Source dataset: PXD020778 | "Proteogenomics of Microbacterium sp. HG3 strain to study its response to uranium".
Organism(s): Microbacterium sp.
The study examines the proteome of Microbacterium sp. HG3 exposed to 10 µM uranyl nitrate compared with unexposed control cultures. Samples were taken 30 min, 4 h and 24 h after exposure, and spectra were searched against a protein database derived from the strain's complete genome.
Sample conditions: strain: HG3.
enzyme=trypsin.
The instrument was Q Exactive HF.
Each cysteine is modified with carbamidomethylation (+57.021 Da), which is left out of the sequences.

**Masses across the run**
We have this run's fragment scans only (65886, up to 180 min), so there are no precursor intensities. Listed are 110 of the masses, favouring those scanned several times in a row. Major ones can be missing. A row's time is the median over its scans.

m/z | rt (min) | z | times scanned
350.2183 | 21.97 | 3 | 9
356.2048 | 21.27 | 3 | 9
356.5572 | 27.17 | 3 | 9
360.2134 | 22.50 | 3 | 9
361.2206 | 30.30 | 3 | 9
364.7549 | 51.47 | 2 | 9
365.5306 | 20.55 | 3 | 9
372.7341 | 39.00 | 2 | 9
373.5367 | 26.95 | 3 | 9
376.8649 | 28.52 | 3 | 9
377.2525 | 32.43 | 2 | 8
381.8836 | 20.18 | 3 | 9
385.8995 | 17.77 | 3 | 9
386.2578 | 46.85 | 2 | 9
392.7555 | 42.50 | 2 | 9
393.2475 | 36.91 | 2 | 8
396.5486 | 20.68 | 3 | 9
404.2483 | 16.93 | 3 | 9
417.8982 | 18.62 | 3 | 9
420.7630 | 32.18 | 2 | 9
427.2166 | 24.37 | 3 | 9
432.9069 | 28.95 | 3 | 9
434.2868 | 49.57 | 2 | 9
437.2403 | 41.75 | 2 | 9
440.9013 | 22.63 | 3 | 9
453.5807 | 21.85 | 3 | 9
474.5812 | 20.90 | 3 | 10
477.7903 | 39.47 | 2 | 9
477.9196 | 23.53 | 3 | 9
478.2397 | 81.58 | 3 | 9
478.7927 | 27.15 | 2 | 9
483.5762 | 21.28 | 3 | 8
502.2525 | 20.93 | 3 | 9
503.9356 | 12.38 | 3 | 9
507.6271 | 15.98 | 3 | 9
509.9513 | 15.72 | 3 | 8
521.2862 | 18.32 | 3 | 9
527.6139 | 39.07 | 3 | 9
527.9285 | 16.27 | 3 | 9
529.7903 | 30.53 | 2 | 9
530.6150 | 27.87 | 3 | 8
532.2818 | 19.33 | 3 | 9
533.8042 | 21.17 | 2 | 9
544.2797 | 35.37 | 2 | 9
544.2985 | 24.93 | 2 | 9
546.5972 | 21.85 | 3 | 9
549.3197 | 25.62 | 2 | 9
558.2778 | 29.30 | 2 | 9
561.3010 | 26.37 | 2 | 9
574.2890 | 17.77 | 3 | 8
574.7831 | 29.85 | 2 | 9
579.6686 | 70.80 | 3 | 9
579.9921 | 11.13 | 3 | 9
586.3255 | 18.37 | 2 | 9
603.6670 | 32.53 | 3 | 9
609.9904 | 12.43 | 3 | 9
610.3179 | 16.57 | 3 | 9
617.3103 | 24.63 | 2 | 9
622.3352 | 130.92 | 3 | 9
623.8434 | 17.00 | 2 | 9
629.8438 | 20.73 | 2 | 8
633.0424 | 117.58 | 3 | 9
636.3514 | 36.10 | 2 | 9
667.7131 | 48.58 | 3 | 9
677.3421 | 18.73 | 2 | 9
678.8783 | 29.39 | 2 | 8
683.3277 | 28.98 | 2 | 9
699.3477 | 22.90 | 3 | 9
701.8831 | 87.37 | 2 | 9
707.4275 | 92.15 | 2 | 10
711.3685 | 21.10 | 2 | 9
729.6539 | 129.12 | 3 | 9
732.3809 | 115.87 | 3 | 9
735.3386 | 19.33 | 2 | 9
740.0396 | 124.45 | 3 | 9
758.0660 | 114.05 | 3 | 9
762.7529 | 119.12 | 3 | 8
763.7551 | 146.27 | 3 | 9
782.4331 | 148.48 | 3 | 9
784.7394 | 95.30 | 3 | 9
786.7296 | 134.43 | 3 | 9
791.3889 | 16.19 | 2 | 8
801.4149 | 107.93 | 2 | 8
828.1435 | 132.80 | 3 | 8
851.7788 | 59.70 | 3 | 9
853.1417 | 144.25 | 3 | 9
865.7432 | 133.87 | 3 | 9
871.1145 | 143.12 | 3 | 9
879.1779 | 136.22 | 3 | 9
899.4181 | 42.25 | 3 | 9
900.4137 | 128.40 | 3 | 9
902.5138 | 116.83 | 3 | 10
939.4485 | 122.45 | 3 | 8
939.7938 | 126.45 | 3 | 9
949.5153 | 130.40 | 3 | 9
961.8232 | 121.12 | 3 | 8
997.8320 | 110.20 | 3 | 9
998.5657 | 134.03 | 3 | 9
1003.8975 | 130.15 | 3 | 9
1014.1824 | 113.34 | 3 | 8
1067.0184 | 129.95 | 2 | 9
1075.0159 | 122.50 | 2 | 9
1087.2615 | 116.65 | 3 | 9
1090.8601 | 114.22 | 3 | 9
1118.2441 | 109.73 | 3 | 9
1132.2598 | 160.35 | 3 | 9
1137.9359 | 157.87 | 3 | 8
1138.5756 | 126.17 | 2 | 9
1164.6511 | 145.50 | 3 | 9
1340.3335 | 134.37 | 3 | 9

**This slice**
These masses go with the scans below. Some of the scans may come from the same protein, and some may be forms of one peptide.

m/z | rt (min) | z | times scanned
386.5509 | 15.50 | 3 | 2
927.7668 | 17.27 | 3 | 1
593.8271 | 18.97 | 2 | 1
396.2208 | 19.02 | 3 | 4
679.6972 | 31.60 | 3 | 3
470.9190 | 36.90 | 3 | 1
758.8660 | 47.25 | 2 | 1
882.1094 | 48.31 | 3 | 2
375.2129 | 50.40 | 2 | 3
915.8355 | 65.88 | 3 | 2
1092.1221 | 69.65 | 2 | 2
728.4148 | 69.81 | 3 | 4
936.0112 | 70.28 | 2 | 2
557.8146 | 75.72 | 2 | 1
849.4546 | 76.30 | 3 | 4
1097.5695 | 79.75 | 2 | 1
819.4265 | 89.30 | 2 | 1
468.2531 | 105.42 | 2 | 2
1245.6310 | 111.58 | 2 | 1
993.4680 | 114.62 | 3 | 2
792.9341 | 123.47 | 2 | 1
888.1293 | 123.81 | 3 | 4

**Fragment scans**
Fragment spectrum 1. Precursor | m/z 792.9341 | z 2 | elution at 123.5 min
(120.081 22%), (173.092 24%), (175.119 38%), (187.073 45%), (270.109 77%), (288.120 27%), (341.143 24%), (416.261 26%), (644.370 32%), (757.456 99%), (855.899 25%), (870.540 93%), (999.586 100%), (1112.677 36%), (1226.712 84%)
Likeliest peptide: DATANLELLLDQLR
Conf.: confident
Annotated peaks:
int AT	173.092
y1	175.119
b2	187.073
b3-H2O	270.109
b3	288.120
b4-H2O	341.143
y3	416.261
y5	644.370
y6	757.456
y7	870.540
y8	999.586
y9	1112.677
y10	1226.712

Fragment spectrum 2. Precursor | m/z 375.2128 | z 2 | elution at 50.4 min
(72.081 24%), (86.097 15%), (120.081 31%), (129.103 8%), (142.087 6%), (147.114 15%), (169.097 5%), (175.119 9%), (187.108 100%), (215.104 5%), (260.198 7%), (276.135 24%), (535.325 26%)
Likeliest peptide: DVGAFLK
Conf.: probable
From: ABC transporter permease (NMQ05_16045, A0ACD4B5G1, Microbacterium maritypicum)
Annotated peaks:
immonium V	72.081
immonium L/I	86.097
immonium F	120.081
y1-H2O	129.103
y1	147.114
a2	187.108
b2	215.104
y2	260.198
int GAF	276.135
y5	535.325

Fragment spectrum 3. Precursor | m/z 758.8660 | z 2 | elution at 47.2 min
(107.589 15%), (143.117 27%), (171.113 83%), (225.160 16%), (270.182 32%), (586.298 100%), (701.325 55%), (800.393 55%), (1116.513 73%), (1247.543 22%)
Likeliest peptide: VAVMGCVVN[+0.9840]GPGEAR
Conf.: probable
From: Flavodoxin-dependent (E)-4-hydroxy-3-methylbut-2-enyl-diphosphate synthase (ispG, A0ACD4B218, Microbacterium maritypicum)
Annotated peaks:
a2	143.117
b2	171.113
b3	270.182
y6	586.298
y7	701.325
y8	800.393
y11	1116.513
y12	1247.543

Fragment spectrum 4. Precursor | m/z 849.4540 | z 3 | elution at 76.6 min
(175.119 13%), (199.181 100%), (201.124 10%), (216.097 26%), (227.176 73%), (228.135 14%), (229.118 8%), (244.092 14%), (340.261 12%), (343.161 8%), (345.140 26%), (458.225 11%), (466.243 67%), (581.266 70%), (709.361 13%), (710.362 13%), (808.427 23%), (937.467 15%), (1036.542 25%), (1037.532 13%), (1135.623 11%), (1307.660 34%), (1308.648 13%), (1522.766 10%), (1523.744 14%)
Likeliest peptide: LILTNEVAGLGSAGDVVEVKN[+0.9840]GYAR
Conf.: confident
From: 50S ribosomal protein L9 (rplI, A0ACD4B6M7, Microbacterium maritypicum)
Annotated peaks:
y1	175.119
a2	199.181
int EV-CO	201.124
int TN	216.097
b2	227.176
int VAG	228.135
int EV	229.118
int NE	244.092
b3	340.261
int NEV	343.161
int TNE	345.140
int LTNE	458.225
y4	466.243
y5	581.266
y6	709.361
y7	808.427
y8	937.467
y9	1036.542
y10	1135.623
y12	1307.660
y15	1522.766

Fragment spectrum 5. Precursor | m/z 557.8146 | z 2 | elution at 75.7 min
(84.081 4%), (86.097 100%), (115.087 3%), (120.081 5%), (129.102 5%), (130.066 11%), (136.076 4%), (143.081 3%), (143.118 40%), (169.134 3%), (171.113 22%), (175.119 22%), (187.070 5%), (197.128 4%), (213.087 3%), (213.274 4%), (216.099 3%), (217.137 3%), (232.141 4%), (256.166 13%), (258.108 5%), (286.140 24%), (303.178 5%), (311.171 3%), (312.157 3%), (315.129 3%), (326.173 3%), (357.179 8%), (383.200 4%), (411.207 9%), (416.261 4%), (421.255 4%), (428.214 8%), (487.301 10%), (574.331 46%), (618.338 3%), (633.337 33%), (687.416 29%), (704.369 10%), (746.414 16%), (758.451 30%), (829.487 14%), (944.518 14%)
Likeliest peptide: GLDAALSALAGR
Conf.: confident
From: Histidine kinase (NMQ05_00045, A0ACD4B612, Microbacterium maritypicum)
Annotated peaks:
immonium L/I	86.097
int AA-CO	115.087
int AA	143.081
a2	143.118
b2	171.113
y1	175.119
int DA	187.070
y2	232.141
int AAL	256.166
int DAA	258.108
b3	286.140
y3	303.178
b4	357.179
y4	416.261
b5	428.214
y5	487.301
y6	574.331
y7	687.416
y8	758.451
y9	829.487
y10	944.518

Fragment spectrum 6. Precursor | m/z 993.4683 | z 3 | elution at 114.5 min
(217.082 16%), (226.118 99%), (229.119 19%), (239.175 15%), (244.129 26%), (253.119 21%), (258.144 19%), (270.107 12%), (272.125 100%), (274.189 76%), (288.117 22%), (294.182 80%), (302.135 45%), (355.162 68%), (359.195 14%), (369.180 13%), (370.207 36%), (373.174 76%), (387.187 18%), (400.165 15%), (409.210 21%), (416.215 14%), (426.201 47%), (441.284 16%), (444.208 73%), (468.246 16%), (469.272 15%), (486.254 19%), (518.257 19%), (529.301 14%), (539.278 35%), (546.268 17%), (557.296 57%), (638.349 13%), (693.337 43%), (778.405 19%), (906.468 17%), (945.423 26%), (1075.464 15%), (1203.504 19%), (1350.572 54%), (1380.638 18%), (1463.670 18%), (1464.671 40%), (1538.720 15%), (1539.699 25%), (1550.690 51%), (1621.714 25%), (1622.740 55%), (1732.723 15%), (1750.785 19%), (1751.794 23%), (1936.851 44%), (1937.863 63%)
Likeliest peptide: ATAEALVESAVWEASLFEEHDFHDFK
Conf.: confident
From: Flavodoxin-dependent (E)-4-hydroxy-3-methylbut-2-enyl-diphosphate synthase (ispG, A0ACD4B218, Microbacterium maritypicum)
Annotated peaks:
int ES	217.082
b3-H2O	226.118
int VE	229.119
b3	244.129
int SAV	258.144
int ESA-H2O	270.107
int AEA	272.125
int ESA	288.117
y2	294.182
int TAE	302.135
b4-H2O	355.162
b4	373.174
int VESA	387.187
int HDF	400.165
y3	409.210
a5	416.215
b5-H2O	426.201
b5	444.208
a6	529.301
b6-H2O	539.278
y4	546.268
b6	557.296
b7-H2O	638.349
y5	693.337
y7	945.423
y9	1203.504
y10	1350.572
y11	1463.670
y12	1550.690
y13	1621.714
y14	1750.785
y14 13C	1751.794
y15	1936.851
y15 13C	1937.863

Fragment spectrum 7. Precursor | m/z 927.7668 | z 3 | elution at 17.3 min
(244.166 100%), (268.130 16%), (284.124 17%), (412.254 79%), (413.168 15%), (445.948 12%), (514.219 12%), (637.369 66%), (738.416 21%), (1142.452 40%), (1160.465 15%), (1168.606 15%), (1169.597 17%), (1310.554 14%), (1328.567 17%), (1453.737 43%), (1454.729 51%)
Likeliest peptide: PADETESNTGGTPAPSTGSGTQTPQPAPK
Conf.: probable
Annotated peaks:
y2	244.166
b3	284.124
y4	412.254
b4	413.168
b5	514.219
y6	637.369
y7	738.416
b12-H2O	1142.452
b12	1160.465
y12	1168.606
b14-H2O	1310.554
b14	1328.567
y15	1453.737
y15 13C	1454.729

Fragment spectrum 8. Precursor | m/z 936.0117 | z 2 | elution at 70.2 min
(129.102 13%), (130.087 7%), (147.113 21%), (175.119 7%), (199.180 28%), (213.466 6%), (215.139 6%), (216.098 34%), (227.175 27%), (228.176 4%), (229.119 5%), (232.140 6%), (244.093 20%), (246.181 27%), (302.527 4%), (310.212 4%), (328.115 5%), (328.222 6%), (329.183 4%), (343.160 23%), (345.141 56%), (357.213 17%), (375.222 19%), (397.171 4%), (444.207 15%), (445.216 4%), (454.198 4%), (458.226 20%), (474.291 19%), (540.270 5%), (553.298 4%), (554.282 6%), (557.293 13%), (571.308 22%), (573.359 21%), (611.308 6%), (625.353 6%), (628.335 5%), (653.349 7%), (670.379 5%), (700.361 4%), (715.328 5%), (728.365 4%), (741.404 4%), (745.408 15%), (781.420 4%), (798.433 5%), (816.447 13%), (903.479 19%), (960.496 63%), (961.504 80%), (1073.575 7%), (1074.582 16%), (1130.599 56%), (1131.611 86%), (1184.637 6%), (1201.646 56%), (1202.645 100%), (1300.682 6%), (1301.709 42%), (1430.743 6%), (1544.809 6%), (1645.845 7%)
Likeliest peptide: ILTNEVAGLGSAGDVVEVK
Conf.: confident
From: 50S ribosomal protein L9 (rplI, A0ACD4B6M7, Microbacterium maritypicum)
Annotated peaks:
y1-H2O	129.102
y1-NH3	130.087
y1	147.113
a2	199.180
int LT	215.139
int TN	216.098
b2	227.175
b2 13C	228.176
int EV	229.119
int NE	244.093
y2	246.181
b3-H2O	310.212
b3	328.222
int LTN	329.183
int NEV	343.160
int TNE	345.141
y3-H2O	357.213
y3	375.222
int TNEV	444.207
int LTNE	458.226
y4	474.291
b5-H2O	553.298
b5-NH3	554.282
y12-NH3++	557.293
b5	571.308
y5	573.359
b6-NH3	653.349
b6	670.379
y7	745.408
b8	798.433
y8	816.447
y9	903.479
y10	960.496
y11	1073.575
y12	1130.599
y13	1201.646

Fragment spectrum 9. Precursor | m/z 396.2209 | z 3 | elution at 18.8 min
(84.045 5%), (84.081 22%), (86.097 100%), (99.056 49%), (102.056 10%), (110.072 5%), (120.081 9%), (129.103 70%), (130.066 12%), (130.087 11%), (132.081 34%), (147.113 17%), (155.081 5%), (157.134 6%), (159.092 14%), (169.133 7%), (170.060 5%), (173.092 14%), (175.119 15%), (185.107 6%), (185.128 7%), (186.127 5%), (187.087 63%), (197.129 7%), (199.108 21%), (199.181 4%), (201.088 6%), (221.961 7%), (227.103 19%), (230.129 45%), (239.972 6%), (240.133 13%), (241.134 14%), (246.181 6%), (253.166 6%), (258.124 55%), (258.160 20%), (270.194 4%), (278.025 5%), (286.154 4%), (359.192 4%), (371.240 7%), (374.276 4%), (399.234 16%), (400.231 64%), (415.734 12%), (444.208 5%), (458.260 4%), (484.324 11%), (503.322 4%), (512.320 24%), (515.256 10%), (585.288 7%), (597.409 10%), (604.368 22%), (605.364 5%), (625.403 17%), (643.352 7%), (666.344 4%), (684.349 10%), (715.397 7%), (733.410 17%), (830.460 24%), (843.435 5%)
Likeliest peptide: AWVPETEKVK
Conf.: confident
Annotated peaks:
immonium E-H2O	84.045
immonium K-NH3	84.081
immonium E	102.056
y1-H2O	129.103
y1-NH3	130.087
y1	147.113
immonium W	159.092
a2	230.129
y2	246.181
b2	258.124
int TEK	359.192
y3	374.276
y7++	415.734
int TEKV	458.260
y4	503.322
int PETEK	585.288
y5	604.368
y6-H2O	715.397
y6	733.410
y7	830.460

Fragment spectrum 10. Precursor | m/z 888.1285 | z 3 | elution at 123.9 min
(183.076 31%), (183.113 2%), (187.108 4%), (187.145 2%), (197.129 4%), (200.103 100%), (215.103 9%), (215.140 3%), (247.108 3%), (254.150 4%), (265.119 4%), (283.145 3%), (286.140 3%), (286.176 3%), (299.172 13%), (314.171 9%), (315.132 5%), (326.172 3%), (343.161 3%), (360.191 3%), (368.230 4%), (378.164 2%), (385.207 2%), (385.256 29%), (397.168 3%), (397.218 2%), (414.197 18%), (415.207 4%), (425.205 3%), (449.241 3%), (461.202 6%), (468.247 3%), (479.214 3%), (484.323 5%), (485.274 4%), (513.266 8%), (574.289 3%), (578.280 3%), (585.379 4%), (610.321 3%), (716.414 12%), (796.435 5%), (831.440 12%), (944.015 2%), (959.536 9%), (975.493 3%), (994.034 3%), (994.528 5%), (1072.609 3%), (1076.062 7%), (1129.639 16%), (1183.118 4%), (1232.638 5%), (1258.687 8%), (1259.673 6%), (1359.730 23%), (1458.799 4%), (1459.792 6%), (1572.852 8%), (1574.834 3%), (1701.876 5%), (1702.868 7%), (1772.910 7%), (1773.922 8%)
Likeliest peptide: AQVDVYTLAENVTEGLKDMTVPLR
Conf.: confident
From: Flavodoxin-dependent (E)-4-hydroxy-3-methylbut-2-enyl-diphosphate synthase (ispG, A0ACD4B218, Microbacterium maritypicum)
Annotated peaks:
b2-NH3	183.076
int VD-CO	187.108
int TL-CO	187.145
int VP	197.129
b2	200.103
int VD	215.103
int TL	215.140
int YT-H2O	247.108
int YT	265.119
int TLA	286.176
b3	299.172
int VDV	314.171
int AEN	315.132
int QVD	343.161
y3-NH3	368.230
int DVY	378.164
y3	385.256
b4-NH3	397.168
b4	414.197
int YTLA	449.241
int DVYT	479.214
y4	484.323
a5	485.274
b5	513.266
y5	585.379
y6	716.414
y7	831.440
y8	959.536
y18++	994.034
y18++ 13C	994.528
y9	1072.609
y10	1129.639
y11	1258.687
y12	1359.730
y13	1458.799
y13 13C	1459.792
y14	1572.852
y15	1701.876
y15 13C	1702.868
y16	1772.910
y16 13C	1773.922

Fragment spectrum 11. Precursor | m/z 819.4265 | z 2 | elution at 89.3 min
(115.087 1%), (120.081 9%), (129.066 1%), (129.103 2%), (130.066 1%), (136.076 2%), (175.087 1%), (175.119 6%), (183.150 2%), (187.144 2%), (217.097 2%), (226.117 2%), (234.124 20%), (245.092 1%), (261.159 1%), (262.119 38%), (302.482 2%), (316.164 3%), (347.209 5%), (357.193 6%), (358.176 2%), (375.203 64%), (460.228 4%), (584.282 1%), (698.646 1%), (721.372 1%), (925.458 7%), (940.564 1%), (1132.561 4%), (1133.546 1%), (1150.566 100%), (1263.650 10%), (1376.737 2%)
Likeliest peptide: NFLIPQGFATAW[+15.9949]TR
Conf.: unlikely
From: 50S ribosomal protein L9 (rplI, A0ACD4B6M7, Microbacterium maritypicum), if the peptide is right
Annotated peaks:
immonium F	120.081
y1	175.119
int PQ	226.117
a2	234.124
b2-NH3	245.092
int FL	261.159
b2	262.119
a3	347.209
b3-H2O	357.193
b3-NH3	358.176
b3	375.203
y3-H2O	460.228
y6	721.372
y8	925.458
y10-H2O	1132.561
y10-NH3	1133.546
y10	1150.566
y11	1263.650
y12	1376.737

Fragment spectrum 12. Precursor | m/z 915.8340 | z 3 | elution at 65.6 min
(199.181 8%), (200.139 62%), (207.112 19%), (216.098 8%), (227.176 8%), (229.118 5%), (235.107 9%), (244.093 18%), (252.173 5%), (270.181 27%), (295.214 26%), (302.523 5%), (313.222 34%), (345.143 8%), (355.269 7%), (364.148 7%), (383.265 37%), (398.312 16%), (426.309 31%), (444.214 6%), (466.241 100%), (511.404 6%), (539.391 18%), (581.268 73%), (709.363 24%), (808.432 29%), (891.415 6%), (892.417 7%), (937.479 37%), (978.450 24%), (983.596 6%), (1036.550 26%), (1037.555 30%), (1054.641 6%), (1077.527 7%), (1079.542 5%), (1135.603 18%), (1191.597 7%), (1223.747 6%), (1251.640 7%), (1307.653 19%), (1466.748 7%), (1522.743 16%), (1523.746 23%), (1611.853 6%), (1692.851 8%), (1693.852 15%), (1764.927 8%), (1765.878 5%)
Relative to scan 4, this peptide measures about 199.14 Da heavier. Shared peaks include that scan's y5, y6, y7, y8, y9, y10, y12 and y15. Moved by the same mass: scan 4's b2 to 426.309 (b4 here), b3 to 539.391 (b5 here).
Likeliest peptide: AKLILTNEVAGLGSAGDVVEVKN[+0.9840]GYAR
Conf.: confident
From: 50S ribosomal protein L9 (rplI, A0ACD4B6M7, Microbacterium maritypicum)
Annotated peaks:
int LI-CO	199.181
b2	200.139
int YA-CO	207.112
int TN	216.098
int LI	227.176
int EV	229.118
int YA	235.107
int NE	244.093
b3-H2O	295.214
b3	313.222
int TNE	345.143
int KLI	355.269
a4	398.312
b4	426.309
y4	466.241
b5	539.391
y5	581.268
y6	709.363
y7	808.432
y8	937.479
y9	1036.550
y9 13C	1037.555
y10	1135.603
b12	1223.747
y12	1307.653
y15	1522.743
y15 13C	1523.746
y17	1692.851
y17 13C	1693.852

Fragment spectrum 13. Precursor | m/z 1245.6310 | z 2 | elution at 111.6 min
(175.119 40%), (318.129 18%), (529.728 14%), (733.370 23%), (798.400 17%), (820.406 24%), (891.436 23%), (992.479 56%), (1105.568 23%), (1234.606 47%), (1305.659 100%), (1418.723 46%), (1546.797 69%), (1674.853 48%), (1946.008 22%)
Likeliest peptide: TTDINGTLQQIAELTASGCEIVR
Conf.: confident
From: Flavodoxin-dependent (E)-4-hydroxy-3-methylbut-2-enyl-diphosphate synthase (ispG, A0ACD4B218, Microbacterium maritypicum)
Annotated peaks:
y1	175.119
b3	318.129
y6	733.370
b8-H2O	798.400
y7	820.406
y8	891.436
y9	992.479
y10	1105.568
y11	1234.606
y12	1305.659
y13	1418.723
y14	1546.797
y15	1674.853
y18	1946.008

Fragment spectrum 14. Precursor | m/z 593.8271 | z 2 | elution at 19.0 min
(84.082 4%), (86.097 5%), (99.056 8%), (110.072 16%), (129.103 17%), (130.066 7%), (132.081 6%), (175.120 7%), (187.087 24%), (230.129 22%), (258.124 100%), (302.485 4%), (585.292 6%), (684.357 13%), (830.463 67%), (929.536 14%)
Likeliest peptide: AWVPETEKVK
Conf.: possible
Annotated peaks:
immonium K-NH3	84.082
y1-H2O	129.103
a2	230.129
b2	258.124
int PETEK	585.292
int PETEKV	684.357
y7	830.463
y8	929.536

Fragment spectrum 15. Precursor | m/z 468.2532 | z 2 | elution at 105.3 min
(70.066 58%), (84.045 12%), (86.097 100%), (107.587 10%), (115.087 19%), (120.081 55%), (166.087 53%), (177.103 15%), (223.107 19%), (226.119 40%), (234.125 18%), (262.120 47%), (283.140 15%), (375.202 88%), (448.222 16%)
Likeliest peptide: NFLIPQGF
Conf.: confident
From: 50S ribosomal protein L9 (rplI, A0ACD4B6M7, Microbacterium maritypicum)
Annotated peaks:
immonium P	70.066
immonium Q-NH3	84.045
immonium L/I	86.097
immonium F	120.081
y1	166.087
y2	223.107
int PQ	226.119
a2	234.125
b2	262.120
int PQG	283.140
b3	375.202
y4	448.222

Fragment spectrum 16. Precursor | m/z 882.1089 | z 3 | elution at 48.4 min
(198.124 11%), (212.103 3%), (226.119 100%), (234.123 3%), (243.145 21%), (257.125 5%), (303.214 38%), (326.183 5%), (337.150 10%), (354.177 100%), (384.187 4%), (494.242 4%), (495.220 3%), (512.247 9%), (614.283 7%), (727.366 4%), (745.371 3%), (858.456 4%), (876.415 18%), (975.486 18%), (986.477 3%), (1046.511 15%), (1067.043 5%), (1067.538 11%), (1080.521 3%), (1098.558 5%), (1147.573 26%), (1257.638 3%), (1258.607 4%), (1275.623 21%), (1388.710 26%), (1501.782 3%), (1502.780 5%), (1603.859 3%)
Likeliest peptide: SAPQQPGSSTTTIIQTAVNENTDKR
Conf.: probable
From: ABC transporter permease (NMQ05_16045, A0ACD4B5G1, Microbacterium maritypicum)
Annotated peaks:
y2	303.214
int PQQ	354.177
b4	384.187
b5-H2O	494.242
b5-NH3	495.220
b5	512.247
y7	876.415
y8	975.486
y9	1046.511
y20++	1067.043
y20++ 13C	1067.538
y10	1147.573
y11-NH3	1258.607
y11	1275.623
y12	1388.710
y13	1501.782
y13 13C	1502.780

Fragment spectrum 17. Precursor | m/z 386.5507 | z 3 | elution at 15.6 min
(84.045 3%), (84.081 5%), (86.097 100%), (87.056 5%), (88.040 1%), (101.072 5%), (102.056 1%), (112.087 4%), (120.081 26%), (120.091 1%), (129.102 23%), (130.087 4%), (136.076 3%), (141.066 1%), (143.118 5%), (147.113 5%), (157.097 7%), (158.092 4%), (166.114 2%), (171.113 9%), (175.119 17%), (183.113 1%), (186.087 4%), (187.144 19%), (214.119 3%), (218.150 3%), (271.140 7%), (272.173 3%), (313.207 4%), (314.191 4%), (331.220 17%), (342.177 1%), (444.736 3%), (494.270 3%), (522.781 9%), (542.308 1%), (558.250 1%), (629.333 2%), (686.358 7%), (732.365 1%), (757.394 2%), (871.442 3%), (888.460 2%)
Likeliest peptide: IGVNAGSLDRR
Conf.: confident
From: Flavodoxin-dependent (E)-4-hydroxy-3-methylbut-2-enyl-diphosphate synthase (ispG, A0ACD4B218, Microbacterium maritypicum)
Annotated peaks:
immonium L/I	86.097
immonium N	87.056
immonium D	88.040
immonium R-NH3	112.087
int GV-CO	129.102
a2	143.118
int GV	157.097
y1-NH3	158.092
y2++	166.114
b2	171.113
y1	175.119
int NA	186.087
int VN	214.119
int GVN	271.140
y2-H2O	313.207
y2-NH3	314.191
y2	331.220
int GVNA	342.177
y8++	444.736
y9++	494.270
y10++	522.781
y4-NH3	542.308
y5-NH3	629.333
y6-NH3	686.358
y7-NH3	757.394
y8-NH3	871.442
y8	888.460

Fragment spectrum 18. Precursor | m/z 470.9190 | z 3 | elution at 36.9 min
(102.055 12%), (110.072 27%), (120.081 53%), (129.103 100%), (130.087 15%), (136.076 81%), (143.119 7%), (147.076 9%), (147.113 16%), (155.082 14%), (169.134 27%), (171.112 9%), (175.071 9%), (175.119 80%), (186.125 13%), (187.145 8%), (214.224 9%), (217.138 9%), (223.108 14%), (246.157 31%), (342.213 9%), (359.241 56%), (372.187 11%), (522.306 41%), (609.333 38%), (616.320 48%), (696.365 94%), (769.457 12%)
Likeliest peptide: LMKGDAVSSYLAR
Conf.: confident
Annotated peaks:
immonium Y	136.076
int AV-CO	143.119
int SS-CO	147.076
int AV	171.112
int SS	175.071
y1	175.119
int KG	186.125
a2	217.138
y2	246.157
y3-NH3	342.213
y3	359.241
int KGDA	372.187
y4	522.306
y5	609.333
b6	616.320
y6	696.365

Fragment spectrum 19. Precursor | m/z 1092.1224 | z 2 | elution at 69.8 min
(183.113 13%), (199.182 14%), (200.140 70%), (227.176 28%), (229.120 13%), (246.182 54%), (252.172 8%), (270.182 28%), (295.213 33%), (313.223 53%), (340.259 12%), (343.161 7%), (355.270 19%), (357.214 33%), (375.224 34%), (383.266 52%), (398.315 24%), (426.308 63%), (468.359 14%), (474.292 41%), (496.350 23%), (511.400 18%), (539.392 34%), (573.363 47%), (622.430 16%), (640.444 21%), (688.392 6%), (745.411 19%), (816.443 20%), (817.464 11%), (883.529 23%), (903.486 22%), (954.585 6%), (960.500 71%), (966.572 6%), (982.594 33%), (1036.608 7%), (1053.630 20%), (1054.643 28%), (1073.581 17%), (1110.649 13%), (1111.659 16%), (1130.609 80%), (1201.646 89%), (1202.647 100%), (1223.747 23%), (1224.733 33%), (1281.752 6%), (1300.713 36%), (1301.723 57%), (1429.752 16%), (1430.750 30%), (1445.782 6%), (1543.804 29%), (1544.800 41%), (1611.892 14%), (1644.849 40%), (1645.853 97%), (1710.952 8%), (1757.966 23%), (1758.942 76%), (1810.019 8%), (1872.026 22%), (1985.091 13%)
Compared with scan 8, the neutral mass is about 312.22 Da heavier. Recurring here: scan 8's y5, y7, y8, y9, y10, y11, y12 and y13. Shifted by that mass: scan 8's b2 to 539.392 (b5 here), b3 to 640.444 (b6 here), b5 to 883.529 (b8 here), b6 to 982.594 (b9 here), b8 to 1110.649 (b11 here).
Likeliest peptide: AKLILTNEVAGLGSAGDVVEVK
Conf.: confident
From: 50S ribosomal protein L9 (rplI, A0ACD4B6M7, Microbacterium maritypicum)
Annotated peaks:
b2-NH3	183.113
int LI-CO	199.182
b2	200.140
int LI	227.176
int EV	229.120
y2	246.182
b3-H2O	295.213
b3	313.223
int LIL	340.259
int NEV	343.161
int KLI	355.270
y3-H2O	357.214
y3	375.224
a4	398.315
b4	426.308
int KLIL	468.359
y4	474.292
a5	511.400
b5	539.392
y5	573.363
b6-H2O	622.430
b6	640.444
y6	688.392
y7	745.411
y8	816.443
b8	883.529
y9	903.486
y10	960.500
b9	982.594
b10-NH3	1036.608
b10	1053.630
y11	1073.581
b11	1110.649
b11 13C	1111.659
y12	1130.609
y13	1201.646
y13 13C	1202.647
b12	1223.747
y14	1300.713
y14 13C	1301.723
y15	1429.752
y16	1543.804
y16 13C	1544.800
y17	1644.849

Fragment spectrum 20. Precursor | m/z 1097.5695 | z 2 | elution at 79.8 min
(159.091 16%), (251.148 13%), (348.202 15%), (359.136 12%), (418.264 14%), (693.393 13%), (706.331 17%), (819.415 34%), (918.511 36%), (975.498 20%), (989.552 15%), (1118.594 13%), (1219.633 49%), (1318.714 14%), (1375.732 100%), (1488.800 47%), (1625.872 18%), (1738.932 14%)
Likeliest peptide: GDWPLHLGVTEAGPAFQGTIK
Conf.: confident
From: Flavodoxin-dependent (E)-4-hydroxy-3-methylbut-2-enyl-diphosphate synthase (ispG, A0ACD4B218, Microbacterium maritypicum)
Annotated peaks:
immonium W	159.091
int LH	251.148
int PLH	348.202
b3	359.136
y4	418.264
y6	693.393
b6	706.331
b7	819.415
y9	918.511
b9	975.498
y10	989.552
y11	1118.594
y12	1219.633
y13	1318.714
y14	1375.732
y15	1488.800
y16	1625.872
y17	1738.932

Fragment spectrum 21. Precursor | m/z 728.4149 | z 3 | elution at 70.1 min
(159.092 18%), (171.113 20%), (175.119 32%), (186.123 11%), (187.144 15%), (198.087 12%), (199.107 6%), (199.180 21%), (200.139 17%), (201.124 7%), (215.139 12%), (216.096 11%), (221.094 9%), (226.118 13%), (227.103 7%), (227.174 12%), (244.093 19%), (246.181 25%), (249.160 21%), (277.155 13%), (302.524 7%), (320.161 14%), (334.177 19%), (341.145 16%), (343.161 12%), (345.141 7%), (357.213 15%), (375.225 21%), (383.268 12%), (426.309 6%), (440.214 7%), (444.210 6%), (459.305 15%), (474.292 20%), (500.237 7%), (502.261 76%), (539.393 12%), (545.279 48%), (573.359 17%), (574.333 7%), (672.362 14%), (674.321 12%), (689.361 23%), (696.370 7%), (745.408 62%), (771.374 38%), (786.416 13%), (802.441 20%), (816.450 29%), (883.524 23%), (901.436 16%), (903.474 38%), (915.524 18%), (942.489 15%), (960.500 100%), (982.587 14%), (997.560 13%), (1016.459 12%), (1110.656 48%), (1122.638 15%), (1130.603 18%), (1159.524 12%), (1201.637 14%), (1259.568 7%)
The same neutral mass as scan 19, in a different charge state and at about the same time. Recurring here: scan 19's y4, y5, y7, y8, y9, y10, y12 and y13.
Likeliest peptide: AKLILTNEVAGLGSAGDVVEVK
Conf.: confident
From: 50S ribosomal protein L9 (rplI, A0ACD4B6M7, Microbacterium maritypicum)
Annotated peaks:
int VA	171.113
int LT-CO	187.144
int TN-H2O	198.087
int LI-CO	199.180
b2	200.139
int LT	215.139
int TN	216.096
int LI	227.174
int NE	244.093
y2	246.181
int NEV	343.161
int TNE	345.141
y3-H2O	357.213
y3	375.225
b4	426.309
int TNEV	444.210
y4	474.292
b5	539.393
y5	573.359
y7	745.408
y8	816.450
b8	883.524
y9	903.474
y10-H2O	942.489
y10	960.500
b9	982.587
b11	1110.656
y12	1130.603
y13	1201.637

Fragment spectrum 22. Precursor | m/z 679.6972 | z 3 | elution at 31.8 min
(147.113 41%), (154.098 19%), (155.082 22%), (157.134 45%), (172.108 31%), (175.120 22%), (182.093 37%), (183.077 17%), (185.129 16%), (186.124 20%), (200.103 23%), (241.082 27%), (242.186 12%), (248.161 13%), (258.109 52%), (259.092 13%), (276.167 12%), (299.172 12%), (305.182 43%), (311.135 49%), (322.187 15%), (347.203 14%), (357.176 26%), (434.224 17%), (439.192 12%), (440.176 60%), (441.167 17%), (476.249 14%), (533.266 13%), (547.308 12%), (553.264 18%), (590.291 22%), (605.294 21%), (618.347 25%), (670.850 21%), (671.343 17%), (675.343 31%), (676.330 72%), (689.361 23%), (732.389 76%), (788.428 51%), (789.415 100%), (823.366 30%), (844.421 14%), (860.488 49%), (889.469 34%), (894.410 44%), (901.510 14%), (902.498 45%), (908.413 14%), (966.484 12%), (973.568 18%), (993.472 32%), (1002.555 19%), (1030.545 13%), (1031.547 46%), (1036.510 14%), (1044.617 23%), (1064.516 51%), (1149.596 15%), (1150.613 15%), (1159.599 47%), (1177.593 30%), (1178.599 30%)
Likeliest peptide: AIHDRDDAVALKNALEGTK
Conf.: confident
From: 50S ribosomal protein L9 (rplI, A0ACD4B6M7, Microbacterium maritypicum)
Annotated peaks:
y1	147.113
a2	157.134
b2	185.129
y2	248.161
int NAL	299.172
y3	305.182
b3	322.187
int DAVA	357.176
y4	434.224
b8-NH3++	439.192
y5	547.308
y6	618.347
y7	732.389
b7	823.366
y8	860.488
b8	894.410
y9	973.568
b9	993.472
y10	1044.617
b10	1064.516
a11	1149.596
b11-H2O	1159.599
b11	1177.593
b11 13C	1178.599

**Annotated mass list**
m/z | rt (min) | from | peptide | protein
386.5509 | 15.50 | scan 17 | IGVNAGSLDRR | ispG
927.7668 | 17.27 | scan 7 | PADETESNTGGTPAPSTGSGTQTPQPAPK | -
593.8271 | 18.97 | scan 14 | AWVPETEKVK (uncertain) | -
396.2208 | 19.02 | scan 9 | AWVPETEKVK | -
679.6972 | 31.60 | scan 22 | AIHDRDDAVALKNALEGTK | rplI
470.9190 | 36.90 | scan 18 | LMKGDAVSSYLAR | -
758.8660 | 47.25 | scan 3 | VAVMGCVVN[+0.9840]GPGEAR | ispG
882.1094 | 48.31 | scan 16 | SAPQQPGSSTTTIIQTAVNENTDKR | ABC transporter permease (A0ACD4B5G1)
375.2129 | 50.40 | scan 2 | DVGAFLK | ABC transporter permease (A0ACD4B5G1)
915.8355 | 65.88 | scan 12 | AKLILTNEVAGLGSAGDVVEVKN[+0.9840]GYAR | rplI
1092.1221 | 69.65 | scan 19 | AKLILTNEVAGLGSAGDVVEVK | rplI
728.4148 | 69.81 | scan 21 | AKLILTNEVAGLGSAGDVVEVK | rplI
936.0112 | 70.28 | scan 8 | ILTNEVAGLGSAGDVVEVK | rplI
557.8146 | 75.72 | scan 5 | GLDAALSALAGR | Histidine kinase (A0ACD4B612)
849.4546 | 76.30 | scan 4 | LILTNEVAGLGSAGDVVEVKN[+0.9840]GYAR | rplI
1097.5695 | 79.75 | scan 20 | GDWPLHLGVTEAGPAFQGTIK | ispG
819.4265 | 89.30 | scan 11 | NFLIPQGFATAW[+15.9949]TR (only a guess) | rplI, if the peptide is right
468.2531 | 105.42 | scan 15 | NFLIPQGF | rplI
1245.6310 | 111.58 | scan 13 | TTDINGTLQQIAELTASGCEIVR | ispG
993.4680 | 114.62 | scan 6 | ATAEALVESAVWEASLFEEHDFHDFK | ispG
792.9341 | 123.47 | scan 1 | DATANLELLLDQLR | -
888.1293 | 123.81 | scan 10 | AQVDVYTLAENVTEGLKDMTVPLR | ispG

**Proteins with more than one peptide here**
- Scans 2 and 16: 2 peptides of ABC transporter permease (NMQ05_16045, A0ACD4B5G1, Microbacterium maritypicum). These scans cover residues 2-33 of its 344 residues.
- Scans 3, 6, 10, 13, 17 and 20: 6 peptides of Flavodoxin-dependent (E)-4-hydroxy-3-methylbut-2-enyl-diphosphate synthase (ispG, A0ACD4B218, Microbacterium maritypicum). These scans cover residues 47-69, 144-154, 162-187, 209-229 and 286-324 of its 383 residues.
- Scans 4, 8, 12, 15, 19, 21 and 22: 6 peptides of 50S ribosomal protein L9 (rplI, A0ACD4B6M7, Microbacterium maritypicum). These scans cover residues 2-36 and 59-77 of its 150 residues. Scan 11 may belong here too.